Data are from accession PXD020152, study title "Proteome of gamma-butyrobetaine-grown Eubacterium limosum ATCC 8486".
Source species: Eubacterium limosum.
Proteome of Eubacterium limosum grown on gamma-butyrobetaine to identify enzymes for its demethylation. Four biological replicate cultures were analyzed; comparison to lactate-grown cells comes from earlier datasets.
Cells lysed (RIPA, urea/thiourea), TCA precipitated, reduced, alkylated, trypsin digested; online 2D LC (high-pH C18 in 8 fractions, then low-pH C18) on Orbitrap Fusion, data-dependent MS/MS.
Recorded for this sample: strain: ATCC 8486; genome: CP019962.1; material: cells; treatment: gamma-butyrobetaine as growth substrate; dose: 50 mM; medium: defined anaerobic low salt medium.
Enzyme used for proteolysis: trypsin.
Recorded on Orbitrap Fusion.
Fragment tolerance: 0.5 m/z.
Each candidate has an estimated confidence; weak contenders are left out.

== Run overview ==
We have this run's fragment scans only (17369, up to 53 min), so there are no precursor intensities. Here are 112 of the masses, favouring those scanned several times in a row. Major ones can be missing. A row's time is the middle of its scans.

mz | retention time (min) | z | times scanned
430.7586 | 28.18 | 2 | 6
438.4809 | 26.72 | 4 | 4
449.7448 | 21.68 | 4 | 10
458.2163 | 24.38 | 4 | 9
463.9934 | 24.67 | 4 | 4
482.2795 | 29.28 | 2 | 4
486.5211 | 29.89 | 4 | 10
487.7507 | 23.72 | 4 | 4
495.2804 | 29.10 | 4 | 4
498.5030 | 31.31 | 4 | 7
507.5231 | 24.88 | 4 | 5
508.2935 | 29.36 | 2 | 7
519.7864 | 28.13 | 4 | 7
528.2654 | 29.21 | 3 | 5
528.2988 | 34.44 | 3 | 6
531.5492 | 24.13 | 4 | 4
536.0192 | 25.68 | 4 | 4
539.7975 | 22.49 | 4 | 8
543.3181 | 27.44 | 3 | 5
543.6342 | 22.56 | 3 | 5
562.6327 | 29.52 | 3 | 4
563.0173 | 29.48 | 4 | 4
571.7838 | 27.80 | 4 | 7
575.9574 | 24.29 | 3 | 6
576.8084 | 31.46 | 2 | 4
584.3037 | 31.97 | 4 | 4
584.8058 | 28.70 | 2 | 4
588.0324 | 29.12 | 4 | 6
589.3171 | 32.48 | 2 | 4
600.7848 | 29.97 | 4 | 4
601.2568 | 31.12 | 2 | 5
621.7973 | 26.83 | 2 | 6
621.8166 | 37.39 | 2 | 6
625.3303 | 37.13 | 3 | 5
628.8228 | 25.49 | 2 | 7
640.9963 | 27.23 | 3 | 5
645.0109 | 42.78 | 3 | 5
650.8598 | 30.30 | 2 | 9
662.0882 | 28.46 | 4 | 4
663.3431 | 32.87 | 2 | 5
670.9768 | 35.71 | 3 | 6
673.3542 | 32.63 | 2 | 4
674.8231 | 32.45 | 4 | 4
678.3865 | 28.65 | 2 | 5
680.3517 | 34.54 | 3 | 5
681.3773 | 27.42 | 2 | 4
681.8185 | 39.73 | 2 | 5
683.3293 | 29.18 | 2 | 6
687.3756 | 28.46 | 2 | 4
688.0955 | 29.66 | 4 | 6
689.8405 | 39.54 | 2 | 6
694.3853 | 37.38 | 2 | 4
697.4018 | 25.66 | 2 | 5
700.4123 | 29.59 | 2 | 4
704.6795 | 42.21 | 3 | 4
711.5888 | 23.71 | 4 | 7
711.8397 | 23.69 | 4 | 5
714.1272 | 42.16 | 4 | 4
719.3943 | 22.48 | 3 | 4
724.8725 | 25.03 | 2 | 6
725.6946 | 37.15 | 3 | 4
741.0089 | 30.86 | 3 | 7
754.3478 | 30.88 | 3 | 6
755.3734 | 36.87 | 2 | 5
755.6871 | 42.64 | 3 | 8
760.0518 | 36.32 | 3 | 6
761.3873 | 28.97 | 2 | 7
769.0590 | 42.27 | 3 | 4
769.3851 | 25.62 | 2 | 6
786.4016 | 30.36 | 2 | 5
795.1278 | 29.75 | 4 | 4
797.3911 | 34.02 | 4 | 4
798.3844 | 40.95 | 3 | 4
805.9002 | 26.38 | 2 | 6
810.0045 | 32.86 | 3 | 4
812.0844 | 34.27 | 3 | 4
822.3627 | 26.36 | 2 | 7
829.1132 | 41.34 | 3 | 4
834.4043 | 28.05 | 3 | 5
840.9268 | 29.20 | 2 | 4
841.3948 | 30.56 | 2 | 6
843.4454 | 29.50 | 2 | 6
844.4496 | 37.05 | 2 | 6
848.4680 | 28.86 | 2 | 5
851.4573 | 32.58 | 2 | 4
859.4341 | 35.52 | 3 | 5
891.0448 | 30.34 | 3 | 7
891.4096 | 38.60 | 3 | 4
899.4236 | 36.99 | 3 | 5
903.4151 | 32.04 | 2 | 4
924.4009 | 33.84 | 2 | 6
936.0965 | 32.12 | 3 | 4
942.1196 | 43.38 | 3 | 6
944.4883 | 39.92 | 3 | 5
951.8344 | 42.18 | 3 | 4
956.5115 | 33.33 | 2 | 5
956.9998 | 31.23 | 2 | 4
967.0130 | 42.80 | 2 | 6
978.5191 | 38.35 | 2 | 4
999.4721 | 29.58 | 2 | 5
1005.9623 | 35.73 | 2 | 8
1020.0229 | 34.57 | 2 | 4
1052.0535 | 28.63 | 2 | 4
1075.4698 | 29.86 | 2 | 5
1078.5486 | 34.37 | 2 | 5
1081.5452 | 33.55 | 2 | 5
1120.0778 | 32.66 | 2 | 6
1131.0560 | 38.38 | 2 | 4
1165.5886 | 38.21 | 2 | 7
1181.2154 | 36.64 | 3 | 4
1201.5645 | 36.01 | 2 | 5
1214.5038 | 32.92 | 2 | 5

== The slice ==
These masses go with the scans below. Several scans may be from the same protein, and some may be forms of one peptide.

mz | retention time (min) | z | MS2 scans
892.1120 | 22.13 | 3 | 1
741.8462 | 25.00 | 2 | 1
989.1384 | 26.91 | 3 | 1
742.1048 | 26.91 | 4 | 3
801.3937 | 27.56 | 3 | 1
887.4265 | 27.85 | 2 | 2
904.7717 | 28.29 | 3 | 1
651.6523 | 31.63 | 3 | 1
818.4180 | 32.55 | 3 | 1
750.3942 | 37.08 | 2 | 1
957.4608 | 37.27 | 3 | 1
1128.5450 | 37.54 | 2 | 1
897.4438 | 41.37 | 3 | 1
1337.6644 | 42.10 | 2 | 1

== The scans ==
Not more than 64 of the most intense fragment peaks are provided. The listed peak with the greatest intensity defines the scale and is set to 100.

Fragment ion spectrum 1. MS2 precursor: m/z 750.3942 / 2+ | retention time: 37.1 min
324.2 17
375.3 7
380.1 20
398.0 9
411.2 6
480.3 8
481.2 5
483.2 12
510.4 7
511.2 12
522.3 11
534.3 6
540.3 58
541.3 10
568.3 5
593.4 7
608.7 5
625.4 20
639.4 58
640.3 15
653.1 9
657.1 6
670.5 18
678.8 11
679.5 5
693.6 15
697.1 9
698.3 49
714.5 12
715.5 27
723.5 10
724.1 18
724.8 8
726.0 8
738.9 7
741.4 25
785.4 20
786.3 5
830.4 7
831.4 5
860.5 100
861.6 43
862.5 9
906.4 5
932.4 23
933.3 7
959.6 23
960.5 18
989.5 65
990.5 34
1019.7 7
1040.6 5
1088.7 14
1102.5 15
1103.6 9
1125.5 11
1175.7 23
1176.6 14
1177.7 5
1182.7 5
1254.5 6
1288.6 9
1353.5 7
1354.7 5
Best match: YSFLGFDPVVEVK
How sure: 99%
Labelled peaks: 375.3: y3; 380.1: b3-H2O; 398.0: b3; 483.2: a4; 511.2: b4; 540.3: a5; 568.3: b5; 625.4: y11^2; 670.5: y6; 741.4: precursor-H2O^2; 785.4: y7; 786.3: y7 isotope; 830.4: b7; 932.4: y8; 933.3: y8 isotope; 989.5: y9; 990.5: y9 isotope; 1102.5: y10; 1103.6: y10 isotope; 1125.5: b10; 1254.5: b11; 1353.5: b12; 1354.7: b12 isotope

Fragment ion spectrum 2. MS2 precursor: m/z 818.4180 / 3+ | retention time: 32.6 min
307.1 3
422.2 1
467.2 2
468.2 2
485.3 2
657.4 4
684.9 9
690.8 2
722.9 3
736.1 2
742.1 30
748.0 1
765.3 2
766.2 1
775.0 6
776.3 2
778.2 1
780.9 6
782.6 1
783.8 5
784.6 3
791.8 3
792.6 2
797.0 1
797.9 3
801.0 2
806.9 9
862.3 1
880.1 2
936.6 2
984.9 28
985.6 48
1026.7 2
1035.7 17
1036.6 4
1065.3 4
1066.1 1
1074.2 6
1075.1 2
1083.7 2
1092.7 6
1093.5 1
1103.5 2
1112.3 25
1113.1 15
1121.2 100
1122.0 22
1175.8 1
Best match: LVGNTPIQVDVTLLQSDTHDC[Carbamidomethyl]K
How sure: 99%
Labelled peaks: 307.1: y2; 485.3: b5; 684.9: y18-H2O^3; 742.1: y20-H2O^3 or y20-NH3^3; 780.9: y21^3; 806.9: y14-H2O^2; 880.1: y15^2; 984.9: y17^2; 1035.7: y18^2; 1074.2: b20^2; 1092.7: y19^2; 1112.3: y20-H2O^2; 1121.2: y20^2

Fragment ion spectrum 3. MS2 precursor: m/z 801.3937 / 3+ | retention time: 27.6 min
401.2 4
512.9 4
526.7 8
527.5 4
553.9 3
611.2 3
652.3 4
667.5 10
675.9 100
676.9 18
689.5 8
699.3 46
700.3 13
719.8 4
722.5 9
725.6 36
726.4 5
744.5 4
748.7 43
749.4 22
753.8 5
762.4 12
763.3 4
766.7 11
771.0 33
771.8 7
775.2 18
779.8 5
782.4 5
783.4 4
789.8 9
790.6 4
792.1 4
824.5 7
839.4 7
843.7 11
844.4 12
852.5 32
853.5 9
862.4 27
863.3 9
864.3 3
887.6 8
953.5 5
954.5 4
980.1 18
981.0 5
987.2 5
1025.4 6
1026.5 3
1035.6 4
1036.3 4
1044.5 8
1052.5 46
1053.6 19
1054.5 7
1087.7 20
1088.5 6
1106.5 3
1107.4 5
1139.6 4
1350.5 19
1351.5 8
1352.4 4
Best match: DISQGKPINVPNNYYPGDDPAK
How sure: 99%
Labelled peaks: 526.7: b10^2; 611.2: b6-H2O; 675.9: y12^2; 689.5: b13^2; 699.3: y7; 700.3: y7 isotope; 725.6: y13^2 or y20^3; 762.4: b14-NH3^2 or b14-H2O^2; 771.0: b14^2; 782.4: y14^2; 839.4: b8; 844.4: y8-H2O; 852.5: b15^2; 862.4: y8; 863.3: y8 isotope; 887.6: y16^2; 953.5: b9; 980.1: y18^2; 987.2: b18^2; 1025.4: y9; 1026.5: y9 isotope; 1052.5: b10; 1053.6: b10 isotope; 1087.7: y20^2; 1139.6: y10; 1350.5: y12; 1351.5: y12 isotope

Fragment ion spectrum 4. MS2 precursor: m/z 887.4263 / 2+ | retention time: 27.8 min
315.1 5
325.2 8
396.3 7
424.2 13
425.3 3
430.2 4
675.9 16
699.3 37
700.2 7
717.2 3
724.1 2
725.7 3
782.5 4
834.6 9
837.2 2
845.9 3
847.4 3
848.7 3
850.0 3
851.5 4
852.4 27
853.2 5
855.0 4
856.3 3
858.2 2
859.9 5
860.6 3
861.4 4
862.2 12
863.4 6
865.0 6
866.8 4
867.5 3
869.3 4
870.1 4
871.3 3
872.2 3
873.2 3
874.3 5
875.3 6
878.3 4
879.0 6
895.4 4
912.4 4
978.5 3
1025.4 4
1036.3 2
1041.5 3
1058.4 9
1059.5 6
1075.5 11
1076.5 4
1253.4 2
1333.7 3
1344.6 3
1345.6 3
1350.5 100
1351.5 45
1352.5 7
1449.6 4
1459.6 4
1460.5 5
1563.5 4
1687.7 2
Against scan 3, this peptide measures about 628.32 Da lighter. Recurring here: that scan's y7, y8, y9, y12 and y12^2. Shifted by that mass: that scan's b9 to 325.2 (b3 here), b10 to 424.2 (b4 here).
Best match: PINVPNNYYPGDDPAK
How sure: 99%
Labelled peaks: 315.1: y3; 325.2: b3; 396.3: a4; 424.2: b4; 425.3: b4 isotope; 430.2: y4; 675.9: y12^2; 699.3: y7; 700.2: y7 isotope; 862.2: y8; 863.4: y8 isotope; 895.4: b8-NH3; 912.4: b8; 1025.4: y9; 1058.4: b9-NH3; 1059.5: b9-NH3 isotope; 1075.5: b9; 1076.5: b9 isotope; 1253.4: y11; 1344.6: b12; 1350.5: y12; 1351.5: y12 isotope; 1449.6: y13; 1459.6: b13

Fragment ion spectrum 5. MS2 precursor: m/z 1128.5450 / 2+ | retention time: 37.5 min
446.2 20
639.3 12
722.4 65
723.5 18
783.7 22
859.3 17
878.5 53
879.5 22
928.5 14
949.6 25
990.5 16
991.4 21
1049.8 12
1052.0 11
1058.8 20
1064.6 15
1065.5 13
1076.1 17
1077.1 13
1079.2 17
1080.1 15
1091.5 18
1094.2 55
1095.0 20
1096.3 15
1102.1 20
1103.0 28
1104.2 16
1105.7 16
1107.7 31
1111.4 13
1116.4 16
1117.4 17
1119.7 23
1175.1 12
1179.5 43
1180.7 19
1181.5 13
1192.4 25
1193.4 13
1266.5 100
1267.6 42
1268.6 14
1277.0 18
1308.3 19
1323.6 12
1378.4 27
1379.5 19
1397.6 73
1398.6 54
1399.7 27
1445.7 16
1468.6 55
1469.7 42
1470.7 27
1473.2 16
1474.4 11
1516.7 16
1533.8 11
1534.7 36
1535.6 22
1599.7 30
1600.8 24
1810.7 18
Best match: VPELSMMAMSDDAGVYIVTAR
How sure: 99%
Labelled peaks: 446.2: y4; 639.3: b6-H2O; 722.4: y6; 723.5: y6 isotope; 859.3: b8; 878.5: y8; 879.5: y8 isotope; 949.6: y9; 990.5: b9; 1064.6: y10; 1065.5: y10 isotope; 1079.2: y20^2; 1119.7: precursor-H2O^2; 1179.5: y11; 1192.4: b11; 1193.4: b11 isotope; 1266.5: y12; 1267.6: y12 isotope; 1378.4: b13; 1379.5: b13 isotope; 1397.6: y13; 1398.6: y13 isotope; 1468.6: y14; 1469.7: y14 isotope; 1516.7: b15-H2O; 1534.7: b15; 1535.6: b15 isotope; 1599.7: y15; 1600.8: y15 isotope; 1810.7: b17

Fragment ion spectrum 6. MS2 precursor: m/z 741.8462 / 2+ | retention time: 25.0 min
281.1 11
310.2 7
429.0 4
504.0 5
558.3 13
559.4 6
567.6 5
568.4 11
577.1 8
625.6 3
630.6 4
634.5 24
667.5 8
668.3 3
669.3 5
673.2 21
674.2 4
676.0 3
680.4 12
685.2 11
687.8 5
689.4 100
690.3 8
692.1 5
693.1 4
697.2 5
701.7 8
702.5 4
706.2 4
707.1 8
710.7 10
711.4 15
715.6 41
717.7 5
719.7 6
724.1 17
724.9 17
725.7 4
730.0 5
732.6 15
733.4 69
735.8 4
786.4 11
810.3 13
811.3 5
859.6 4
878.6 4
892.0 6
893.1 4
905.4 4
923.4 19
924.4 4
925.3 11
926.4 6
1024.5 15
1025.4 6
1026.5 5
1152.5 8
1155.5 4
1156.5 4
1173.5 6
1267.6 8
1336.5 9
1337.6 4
Best match: NTDQTHLDTFYK
How sure: 99%
Labelled peaks: 310.2: y2; 558.3: y4; 559.4: y4 isotope; 634.5: y10^2; 673.2: y5; 674.2: y5 isotope; 685.2: y11^2; 697.2: b6; 732.6: precursor-H2O^2; 786.4: y6; 810.3: b7; 811.3: b7 isotope; 905.4: y7-H2O; 923.4: y7; 924.4: y7 isotope; 925.3: b8; 926.4: b8 isotope; 1024.5: y8; 1025.4: y8 isotope; 1152.5: y9; 1155.5: b10-H2O; 1173.5: b10; 1267.6: y10; 1336.5: b11; 1337.6: b11 isotope

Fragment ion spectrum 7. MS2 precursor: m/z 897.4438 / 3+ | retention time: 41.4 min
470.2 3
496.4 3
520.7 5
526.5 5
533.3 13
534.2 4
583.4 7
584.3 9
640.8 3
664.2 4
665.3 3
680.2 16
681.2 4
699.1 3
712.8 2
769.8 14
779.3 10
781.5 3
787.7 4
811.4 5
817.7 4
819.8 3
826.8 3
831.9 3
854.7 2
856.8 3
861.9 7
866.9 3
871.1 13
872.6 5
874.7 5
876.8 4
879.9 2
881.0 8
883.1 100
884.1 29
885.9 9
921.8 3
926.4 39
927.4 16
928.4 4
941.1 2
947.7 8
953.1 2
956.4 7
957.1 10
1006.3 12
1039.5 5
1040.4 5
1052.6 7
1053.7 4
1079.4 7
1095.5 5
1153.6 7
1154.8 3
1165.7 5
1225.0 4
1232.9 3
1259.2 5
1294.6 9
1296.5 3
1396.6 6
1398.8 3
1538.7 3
Best match: IPGDLPAFQILENENIFVM[Oxidation]DQDR
How sure: 99%
Labelled peaks: 533.3: y4; 534.2: y4 isotope; 583.4: b11^2; 680.2: y5; 681.2: y5 isotope; 769.8: b14^2; 779.3: y6; 811.4: b8; 819.8: y13^2; 883.1: b16^2; 926.4: y7; 927.4: y7 isotope; 1006.3: b18^2; 1039.5: y8; 1052.6: b10; 1053.7: b10 isotope; 1153.6: y9; 1165.7: b11; 1294.6: b12; 1396.6: y11

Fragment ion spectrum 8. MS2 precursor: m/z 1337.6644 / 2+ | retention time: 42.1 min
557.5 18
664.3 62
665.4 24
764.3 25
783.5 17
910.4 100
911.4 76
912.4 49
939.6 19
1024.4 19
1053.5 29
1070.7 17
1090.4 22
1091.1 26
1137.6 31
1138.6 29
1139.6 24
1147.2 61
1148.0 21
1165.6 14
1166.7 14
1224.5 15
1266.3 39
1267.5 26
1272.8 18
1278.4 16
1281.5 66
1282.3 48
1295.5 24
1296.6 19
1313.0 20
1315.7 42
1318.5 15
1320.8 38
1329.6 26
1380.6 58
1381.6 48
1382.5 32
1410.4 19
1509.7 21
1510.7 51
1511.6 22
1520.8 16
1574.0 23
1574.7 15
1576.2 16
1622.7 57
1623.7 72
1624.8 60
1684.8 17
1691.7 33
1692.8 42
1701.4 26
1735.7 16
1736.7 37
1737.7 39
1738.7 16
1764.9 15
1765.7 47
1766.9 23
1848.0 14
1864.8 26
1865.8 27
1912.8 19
Relative to scan 7, this peptide measures about 16.00 Da lighter. Shared peaks include scan 7's b11. Moved by the same mass: that scan's y7 to 910.4, y9 to 1137.6, y11 to 1380.6.
Best match: IPGDLPAFQILENENIFVMDQDR
How sure: 90%
Labelled peaks: 664.3: b7 or y5; 783.5: a8; 910.4: y7; 939.6: b9; 1137.6: y9; 1165.6: b11; 1281.5: y22^2; 1329.6: precursor-NH3^2; 1380.6: y11; 1381.6: y11 isotope; 1509.7: y12; 1520.8: b14-NH3; 1622.7: y13; 1623.7: y13 isotope; 1735.7: y14; 1764.9: b16

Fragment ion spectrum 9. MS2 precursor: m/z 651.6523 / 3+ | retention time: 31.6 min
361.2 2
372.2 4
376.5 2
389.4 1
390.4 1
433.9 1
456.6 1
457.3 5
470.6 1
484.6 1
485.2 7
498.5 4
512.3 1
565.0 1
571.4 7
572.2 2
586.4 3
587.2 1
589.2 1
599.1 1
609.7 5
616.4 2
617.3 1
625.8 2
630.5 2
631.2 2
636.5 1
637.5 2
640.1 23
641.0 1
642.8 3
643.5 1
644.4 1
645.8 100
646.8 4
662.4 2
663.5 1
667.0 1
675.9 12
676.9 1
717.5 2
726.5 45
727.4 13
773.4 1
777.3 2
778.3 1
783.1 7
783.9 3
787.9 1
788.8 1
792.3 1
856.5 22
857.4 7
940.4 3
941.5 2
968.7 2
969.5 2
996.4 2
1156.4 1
Best match: QIFITGHSEYDWDTLK
How sure: 99%
Labelled peaks: 372.2: b3-NH3; 485.2: b4-NH3; 571.4: y14^3; 586.4: b5-NH3; 587.2: b5-NH3 isotope; 645.8: precursor-H2O^3; 662.4: y5; 663.5: y5 isotope; 675.9: y11^2; 717.5: y12-H2O^2; 726.5: y12^2; 777.3: y6; 783.1: y13^2; 856.5: y14^2; 940.4: y7; 941.5: y7 isotope

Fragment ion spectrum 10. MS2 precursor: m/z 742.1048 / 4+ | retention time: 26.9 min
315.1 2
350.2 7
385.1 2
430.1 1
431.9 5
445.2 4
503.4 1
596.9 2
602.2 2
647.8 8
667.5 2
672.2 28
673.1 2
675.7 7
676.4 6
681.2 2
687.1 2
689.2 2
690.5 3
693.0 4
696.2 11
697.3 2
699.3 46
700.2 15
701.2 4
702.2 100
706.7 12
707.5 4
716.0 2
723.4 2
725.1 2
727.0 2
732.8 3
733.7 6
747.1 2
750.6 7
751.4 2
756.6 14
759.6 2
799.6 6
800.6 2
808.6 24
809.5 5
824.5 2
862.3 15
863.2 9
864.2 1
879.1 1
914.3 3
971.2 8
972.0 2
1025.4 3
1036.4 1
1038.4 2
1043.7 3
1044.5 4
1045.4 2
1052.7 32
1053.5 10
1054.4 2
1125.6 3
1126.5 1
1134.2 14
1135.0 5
Against scan 3, this peptide measures about 563.23 Da heavier. Recurring here: scan 3's y7, y8 and y9. Moved by the same mass, divided by the ion's charge: scan 3's b10^2 to 808.6 (b14^2 here), b14^2 to 1052.7 (b18^2 here), b15^2 to 1134.2 (b19^2 here).
Best match: EYDRDISQGKPINVPNNYYPGDDPAK
How sure: 90%
Labelled peaks: 315.1: y3; 350.2: y7^2; 602.2: y6; 699.3: y7; 700.2: y7 isotope; 702.2: b18^3 or b12^2; 756.6: b19^3; 808.6: b14^2; 862.3: y8; 863.2: y8 isotope; 914.3: b16^2; 971.2: b17^2 or y18-H2O^2; 1025.4: y9; 1052.7: b18^2; 1134.2: b19^2

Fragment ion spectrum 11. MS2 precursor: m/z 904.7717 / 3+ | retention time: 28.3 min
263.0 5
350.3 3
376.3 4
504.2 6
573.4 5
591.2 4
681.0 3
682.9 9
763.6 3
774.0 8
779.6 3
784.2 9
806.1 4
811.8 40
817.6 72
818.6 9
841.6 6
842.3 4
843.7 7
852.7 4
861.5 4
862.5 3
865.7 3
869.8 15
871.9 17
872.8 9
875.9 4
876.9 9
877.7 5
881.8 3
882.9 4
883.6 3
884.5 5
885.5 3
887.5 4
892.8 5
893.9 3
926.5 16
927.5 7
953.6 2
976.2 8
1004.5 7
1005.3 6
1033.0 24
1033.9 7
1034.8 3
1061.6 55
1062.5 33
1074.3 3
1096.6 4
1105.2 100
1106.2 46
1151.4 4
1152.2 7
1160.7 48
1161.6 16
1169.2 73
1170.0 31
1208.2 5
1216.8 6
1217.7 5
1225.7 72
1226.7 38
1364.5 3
Best match: VYIQSGGGVVADSDPEKEYQESINK
How sure: 99%
Labelled peaks: 263.0: b2; 376.3: b3; 504.2: b4; 591.2: b5; 682.9: y11^2; 784.2: y13^2; 817.6: y23^3; 841.6: y14^2; 861.5: b9; 871.9: y24^3; 876.9: y15^2; 926.5: y16^2; 976.2: y17^2; 1004.5: y18^2; 1033.0: y19^2; 1061.6: y20^2; 1105.2: y21^2; 1169.2: y22^2; 1225.7: y23^2

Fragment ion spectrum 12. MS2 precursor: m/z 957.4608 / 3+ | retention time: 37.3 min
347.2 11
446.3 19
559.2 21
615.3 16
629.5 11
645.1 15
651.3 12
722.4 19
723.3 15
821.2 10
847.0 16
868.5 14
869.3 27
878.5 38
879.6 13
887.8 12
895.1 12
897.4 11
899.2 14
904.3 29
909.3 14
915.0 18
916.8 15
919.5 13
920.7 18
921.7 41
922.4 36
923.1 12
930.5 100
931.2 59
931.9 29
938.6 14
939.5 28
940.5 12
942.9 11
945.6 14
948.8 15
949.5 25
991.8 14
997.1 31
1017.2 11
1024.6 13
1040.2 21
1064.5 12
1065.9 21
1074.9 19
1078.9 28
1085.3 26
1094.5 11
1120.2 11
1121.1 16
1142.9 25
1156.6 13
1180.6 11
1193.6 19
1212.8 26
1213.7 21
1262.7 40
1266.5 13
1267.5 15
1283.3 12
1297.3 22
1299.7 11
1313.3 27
Relative to scan 5, this peptide measures about 614.29 Da heavier. Recurring here: that scan's y4, y6, y8, y9, y10, y12 and y20^2.
Best match: EDIEKVPELSMMAMSDDAGVYIVTAR
How sure: 99%
Labelled peaks: 347.2: y3; 446.3: y4; 559.2: y5; 615.3: b5; 722.4: y6; 878.5: y8; 879.6: y8 isotope; 904.3: b16^2; 922.4: b8-H2O; 949.5: y9; 997.1: b18^2; 1064.5: y10; 1074.9: b20^2; 1078.9: y20^2; 1156.6: b21^2; 1262.7: b23^2; 1266.5: y12; 1313.3: b24^2

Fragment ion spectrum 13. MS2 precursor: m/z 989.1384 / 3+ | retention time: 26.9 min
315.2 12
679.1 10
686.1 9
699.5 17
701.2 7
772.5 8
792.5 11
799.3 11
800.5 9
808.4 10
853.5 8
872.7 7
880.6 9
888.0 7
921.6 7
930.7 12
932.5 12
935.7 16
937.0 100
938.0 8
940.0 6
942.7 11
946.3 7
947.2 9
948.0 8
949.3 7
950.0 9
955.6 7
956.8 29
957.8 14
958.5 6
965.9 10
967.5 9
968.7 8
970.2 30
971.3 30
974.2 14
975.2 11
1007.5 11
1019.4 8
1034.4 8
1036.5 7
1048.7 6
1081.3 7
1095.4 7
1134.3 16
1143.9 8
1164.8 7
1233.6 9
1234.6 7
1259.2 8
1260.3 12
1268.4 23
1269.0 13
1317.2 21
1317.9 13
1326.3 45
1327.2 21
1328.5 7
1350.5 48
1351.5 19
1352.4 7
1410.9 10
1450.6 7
The same neutral mass as scan 10, at another charge and at about the same time. Shared peaks include that scan's b14^2, b19^2, y3 and y7.
Best match: EYDRDISQGKPINVPNNYYPGDDPAK
How sure: 90%
Labelled peaks: 315.2: y3; 699.5: y7; 792.5: b6; 808.4: b14^2; 853.5: y23^3; 942.7: y17-H2O^2; 946.3: y25^3; 1007.5: b8; 1036.5: a9; 1134.3: b19^2; 1269.0: b22^2; 1317.2: b23-H2O^2; 1326.3: b23^2; 1350.5: y12; 1351.5: y12 isotope

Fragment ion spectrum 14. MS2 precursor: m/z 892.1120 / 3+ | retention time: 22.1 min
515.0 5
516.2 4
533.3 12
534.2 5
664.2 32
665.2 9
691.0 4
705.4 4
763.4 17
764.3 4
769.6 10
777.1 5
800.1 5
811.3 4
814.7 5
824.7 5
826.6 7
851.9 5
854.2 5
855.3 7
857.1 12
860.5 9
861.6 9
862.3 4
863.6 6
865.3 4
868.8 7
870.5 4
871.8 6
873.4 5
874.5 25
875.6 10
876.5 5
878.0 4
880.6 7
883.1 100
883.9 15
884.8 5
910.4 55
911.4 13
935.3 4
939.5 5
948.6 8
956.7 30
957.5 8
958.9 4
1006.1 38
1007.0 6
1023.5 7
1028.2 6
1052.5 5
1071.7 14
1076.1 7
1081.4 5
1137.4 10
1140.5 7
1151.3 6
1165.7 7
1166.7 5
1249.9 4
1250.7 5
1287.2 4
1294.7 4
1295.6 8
The same neutral mass as scan 8, in a different charge state, but 20 min earlier. Recurring here: scan 8's b9, b11, y7 and y9.
Best match: IPGDLPAFQILENENIFVMDQDR
How sure: 99%
Labelled peaks: 533.3: y4; 534.2: y4 isotope; 664.2: y5 or b7; 691.0: y11^2; 763.4: y6; 764.3: y6 isotope; 769.6: b14^2; 811.3: b8; 883.1: b16^2; 910.4: y7; 911.4: y7 isotope; 939.5: b9; 956.7: b17^2; 1006.1: y16^2 or b18^2; 1023.5: y8; 1052.5: b10; 1071.7: b19^2; 1137.4: y9; 1165.7: b11; 1166.7: b11 isotope; 1294.7: b12

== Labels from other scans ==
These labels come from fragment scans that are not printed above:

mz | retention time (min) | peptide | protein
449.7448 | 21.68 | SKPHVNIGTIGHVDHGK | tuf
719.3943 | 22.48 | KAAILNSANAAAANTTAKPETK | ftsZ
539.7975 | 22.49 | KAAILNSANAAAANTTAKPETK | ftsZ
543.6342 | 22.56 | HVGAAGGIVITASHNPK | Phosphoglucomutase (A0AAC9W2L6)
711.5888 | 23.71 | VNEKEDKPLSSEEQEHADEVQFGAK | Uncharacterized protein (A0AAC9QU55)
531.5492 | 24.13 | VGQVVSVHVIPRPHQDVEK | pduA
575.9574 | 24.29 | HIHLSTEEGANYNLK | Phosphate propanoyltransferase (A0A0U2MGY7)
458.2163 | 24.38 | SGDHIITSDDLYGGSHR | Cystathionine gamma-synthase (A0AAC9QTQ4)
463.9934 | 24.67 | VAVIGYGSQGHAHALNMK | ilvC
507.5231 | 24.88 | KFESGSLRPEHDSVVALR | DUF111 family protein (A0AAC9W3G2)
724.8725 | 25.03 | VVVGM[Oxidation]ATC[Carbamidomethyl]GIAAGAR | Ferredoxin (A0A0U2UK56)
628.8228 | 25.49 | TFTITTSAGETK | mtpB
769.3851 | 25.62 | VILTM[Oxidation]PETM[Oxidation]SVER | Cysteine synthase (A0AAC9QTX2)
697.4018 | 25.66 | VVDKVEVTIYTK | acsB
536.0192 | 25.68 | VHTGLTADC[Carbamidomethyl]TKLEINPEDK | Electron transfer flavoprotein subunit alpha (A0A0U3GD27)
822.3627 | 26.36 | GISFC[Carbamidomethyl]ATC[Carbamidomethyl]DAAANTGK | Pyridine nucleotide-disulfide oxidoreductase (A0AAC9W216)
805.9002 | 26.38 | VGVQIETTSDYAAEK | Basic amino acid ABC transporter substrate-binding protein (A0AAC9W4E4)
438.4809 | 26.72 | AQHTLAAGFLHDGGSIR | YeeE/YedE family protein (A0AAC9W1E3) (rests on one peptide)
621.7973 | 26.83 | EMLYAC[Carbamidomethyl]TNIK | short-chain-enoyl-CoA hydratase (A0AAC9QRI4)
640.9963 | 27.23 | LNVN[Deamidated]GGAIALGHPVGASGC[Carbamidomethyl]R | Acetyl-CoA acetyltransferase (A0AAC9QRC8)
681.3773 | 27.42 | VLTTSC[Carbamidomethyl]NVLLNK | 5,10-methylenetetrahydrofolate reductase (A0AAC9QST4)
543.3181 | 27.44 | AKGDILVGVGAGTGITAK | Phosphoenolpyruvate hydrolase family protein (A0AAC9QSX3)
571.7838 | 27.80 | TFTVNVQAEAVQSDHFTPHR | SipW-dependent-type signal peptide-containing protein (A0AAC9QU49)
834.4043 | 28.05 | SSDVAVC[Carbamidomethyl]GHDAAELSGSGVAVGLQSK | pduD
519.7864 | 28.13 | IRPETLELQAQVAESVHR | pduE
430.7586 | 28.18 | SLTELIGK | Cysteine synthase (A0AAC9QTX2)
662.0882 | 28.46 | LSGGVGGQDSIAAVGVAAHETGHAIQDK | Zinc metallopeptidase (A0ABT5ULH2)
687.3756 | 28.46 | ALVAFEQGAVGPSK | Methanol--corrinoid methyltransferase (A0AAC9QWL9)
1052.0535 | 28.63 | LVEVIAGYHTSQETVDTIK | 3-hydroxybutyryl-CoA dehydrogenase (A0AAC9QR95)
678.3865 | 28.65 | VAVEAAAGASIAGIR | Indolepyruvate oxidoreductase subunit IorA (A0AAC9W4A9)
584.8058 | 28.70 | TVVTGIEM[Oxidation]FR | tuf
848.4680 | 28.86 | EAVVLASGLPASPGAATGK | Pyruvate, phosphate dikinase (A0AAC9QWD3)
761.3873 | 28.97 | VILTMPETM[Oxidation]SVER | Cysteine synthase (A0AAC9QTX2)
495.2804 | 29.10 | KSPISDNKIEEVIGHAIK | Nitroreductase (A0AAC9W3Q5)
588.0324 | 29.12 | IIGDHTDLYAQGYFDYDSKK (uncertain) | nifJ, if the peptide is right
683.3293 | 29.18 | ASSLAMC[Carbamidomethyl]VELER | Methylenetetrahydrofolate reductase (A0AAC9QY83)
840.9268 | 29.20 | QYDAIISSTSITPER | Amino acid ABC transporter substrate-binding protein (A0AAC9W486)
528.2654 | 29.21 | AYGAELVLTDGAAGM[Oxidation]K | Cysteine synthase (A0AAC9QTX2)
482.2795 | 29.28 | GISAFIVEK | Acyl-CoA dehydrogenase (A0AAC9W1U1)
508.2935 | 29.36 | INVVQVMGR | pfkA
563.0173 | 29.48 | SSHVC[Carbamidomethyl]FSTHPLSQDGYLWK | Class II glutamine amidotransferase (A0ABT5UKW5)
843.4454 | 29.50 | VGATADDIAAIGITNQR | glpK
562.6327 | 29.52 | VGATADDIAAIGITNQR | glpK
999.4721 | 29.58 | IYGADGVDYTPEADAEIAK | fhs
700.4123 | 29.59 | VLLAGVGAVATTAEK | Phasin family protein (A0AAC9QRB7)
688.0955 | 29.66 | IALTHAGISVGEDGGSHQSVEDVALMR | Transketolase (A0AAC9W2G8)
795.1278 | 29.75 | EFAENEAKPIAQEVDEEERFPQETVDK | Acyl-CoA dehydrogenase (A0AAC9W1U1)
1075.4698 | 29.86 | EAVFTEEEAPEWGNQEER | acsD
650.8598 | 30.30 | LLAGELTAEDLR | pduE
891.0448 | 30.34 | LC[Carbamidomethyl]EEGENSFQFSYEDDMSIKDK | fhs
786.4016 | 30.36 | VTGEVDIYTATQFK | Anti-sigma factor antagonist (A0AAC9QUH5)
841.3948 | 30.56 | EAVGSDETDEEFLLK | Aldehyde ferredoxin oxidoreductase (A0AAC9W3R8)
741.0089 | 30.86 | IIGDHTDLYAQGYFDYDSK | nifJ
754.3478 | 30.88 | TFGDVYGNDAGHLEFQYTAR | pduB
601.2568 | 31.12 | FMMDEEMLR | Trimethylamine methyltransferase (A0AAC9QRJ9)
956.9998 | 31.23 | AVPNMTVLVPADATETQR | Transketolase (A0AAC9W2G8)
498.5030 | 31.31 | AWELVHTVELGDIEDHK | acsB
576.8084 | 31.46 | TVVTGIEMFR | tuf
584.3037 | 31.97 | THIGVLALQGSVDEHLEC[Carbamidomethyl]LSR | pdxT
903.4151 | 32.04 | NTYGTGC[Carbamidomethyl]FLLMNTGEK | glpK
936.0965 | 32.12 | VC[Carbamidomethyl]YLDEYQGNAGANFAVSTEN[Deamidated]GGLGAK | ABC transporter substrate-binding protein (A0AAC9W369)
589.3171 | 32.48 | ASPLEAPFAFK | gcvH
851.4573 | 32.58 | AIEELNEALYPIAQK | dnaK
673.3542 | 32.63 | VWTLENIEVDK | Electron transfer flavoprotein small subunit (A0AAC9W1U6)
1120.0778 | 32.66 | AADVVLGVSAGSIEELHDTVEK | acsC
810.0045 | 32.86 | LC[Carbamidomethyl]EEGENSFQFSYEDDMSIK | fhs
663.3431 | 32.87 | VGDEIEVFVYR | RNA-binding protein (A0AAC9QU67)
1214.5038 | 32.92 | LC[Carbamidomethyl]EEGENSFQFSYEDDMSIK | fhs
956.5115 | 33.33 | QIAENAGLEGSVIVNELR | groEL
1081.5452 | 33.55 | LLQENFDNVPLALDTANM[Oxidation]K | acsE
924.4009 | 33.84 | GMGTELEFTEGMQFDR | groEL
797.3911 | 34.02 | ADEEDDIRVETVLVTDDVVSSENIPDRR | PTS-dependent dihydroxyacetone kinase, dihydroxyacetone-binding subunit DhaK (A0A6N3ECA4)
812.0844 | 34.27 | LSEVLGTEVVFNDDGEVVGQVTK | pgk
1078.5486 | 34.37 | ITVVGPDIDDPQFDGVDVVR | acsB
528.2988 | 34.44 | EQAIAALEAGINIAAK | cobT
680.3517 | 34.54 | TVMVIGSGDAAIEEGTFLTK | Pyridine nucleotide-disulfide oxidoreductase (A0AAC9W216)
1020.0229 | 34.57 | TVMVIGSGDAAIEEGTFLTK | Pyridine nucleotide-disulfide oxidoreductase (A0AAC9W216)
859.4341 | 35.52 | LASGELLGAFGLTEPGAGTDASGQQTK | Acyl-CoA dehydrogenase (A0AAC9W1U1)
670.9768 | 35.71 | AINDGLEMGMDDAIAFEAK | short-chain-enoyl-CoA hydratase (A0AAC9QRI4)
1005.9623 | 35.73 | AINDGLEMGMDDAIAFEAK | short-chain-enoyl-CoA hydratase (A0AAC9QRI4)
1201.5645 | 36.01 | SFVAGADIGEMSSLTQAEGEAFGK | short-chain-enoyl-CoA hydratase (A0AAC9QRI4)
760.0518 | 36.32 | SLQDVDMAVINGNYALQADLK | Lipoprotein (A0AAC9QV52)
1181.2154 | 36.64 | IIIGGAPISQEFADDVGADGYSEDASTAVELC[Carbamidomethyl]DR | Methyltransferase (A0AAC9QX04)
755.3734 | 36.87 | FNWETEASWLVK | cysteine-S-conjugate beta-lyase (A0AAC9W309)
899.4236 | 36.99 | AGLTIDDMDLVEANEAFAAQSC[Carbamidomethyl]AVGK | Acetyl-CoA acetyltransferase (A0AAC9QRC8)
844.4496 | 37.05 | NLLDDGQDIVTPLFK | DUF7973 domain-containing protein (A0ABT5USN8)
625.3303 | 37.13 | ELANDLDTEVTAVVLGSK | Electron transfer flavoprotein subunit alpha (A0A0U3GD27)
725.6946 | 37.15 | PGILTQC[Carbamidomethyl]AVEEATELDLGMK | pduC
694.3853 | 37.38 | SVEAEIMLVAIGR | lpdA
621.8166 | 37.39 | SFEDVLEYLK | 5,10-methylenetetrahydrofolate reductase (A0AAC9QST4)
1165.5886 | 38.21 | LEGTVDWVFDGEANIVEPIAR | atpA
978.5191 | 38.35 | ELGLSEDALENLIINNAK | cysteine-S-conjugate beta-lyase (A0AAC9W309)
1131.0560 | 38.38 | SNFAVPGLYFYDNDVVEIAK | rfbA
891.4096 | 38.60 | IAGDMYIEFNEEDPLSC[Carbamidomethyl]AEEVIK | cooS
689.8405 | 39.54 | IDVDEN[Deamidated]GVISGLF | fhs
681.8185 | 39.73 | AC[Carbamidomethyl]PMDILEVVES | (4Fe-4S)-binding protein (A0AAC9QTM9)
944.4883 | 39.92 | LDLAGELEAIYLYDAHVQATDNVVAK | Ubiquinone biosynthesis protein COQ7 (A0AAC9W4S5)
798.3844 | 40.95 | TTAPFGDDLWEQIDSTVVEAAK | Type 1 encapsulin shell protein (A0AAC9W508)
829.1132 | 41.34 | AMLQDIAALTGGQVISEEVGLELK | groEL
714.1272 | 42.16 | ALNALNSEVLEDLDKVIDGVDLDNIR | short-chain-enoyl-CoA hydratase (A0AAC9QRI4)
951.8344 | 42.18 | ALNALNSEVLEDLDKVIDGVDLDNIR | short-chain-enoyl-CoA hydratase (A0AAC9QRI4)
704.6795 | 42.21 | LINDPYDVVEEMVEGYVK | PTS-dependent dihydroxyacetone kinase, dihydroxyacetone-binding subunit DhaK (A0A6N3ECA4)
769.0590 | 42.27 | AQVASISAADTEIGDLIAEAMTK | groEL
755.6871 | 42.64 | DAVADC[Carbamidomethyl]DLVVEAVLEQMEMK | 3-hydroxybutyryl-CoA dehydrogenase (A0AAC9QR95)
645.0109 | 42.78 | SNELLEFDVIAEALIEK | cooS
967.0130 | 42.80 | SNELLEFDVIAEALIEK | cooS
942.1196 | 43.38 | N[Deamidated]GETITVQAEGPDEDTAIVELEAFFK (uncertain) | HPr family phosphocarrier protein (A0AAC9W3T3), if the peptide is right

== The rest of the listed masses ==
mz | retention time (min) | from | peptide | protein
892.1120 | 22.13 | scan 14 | IPGDLPAFQILENENIFVMDQDR | metAA
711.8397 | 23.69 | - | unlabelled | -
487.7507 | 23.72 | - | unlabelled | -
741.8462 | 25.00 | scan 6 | NTDQTHLDTFYK | metAA
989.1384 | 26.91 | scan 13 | EYDRDISQGKPINVPNNYYPGDDPAK | metAA
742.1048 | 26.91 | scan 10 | EYDRDISQGKPINVPNNYYPGDDPAK | metAA
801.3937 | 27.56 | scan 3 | DISQGKPINVPNNYYPGDDPAK | metAA
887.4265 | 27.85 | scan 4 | PINVPNNYYPGDDPAK | metAA
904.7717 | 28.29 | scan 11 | VYIQSGGGVVADSDPEKEYQESINK | trpE
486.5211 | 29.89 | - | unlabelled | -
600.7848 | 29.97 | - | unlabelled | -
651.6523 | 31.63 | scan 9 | QIFITGHSEYDWDTLK | metAA
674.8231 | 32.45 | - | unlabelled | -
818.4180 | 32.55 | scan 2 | LVGNTPIQVDVTLLQSDTHDC[Carbamidomethyl]K | metAA
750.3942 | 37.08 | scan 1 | YSFLGFDPVVEVK | trpE
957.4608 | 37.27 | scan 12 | EDIEKVPELSMMAMSDDAGVYIVTAR | metAA
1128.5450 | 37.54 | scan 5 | VPELSMMAMSDDAGVYIVTAR | metAA
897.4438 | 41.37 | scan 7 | IPGDLPAFQILENENIFVM[Oxidation]DQDR | metAA
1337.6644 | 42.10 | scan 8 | IPGDLPAFQILENENIFVMDQDR | metAA

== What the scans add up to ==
- Scans 1 and 11: 2 peptides of Anthranilate synthase component 1 (trpE, A0AAC9QWH0). These scans cover residues 61-73 and 448-472 of its 488 residues.
- Scans 2, 3, 4, 5, 6, 7, 8, 9, 10, 12, 13 and 14: 9 peptides of Homoserine O-acetyltransferase (metAA, A0AAC9QS66). These scans cover residues 5-27, 57-90, 200-225, 229-244 and 246-271 of its 308 residues.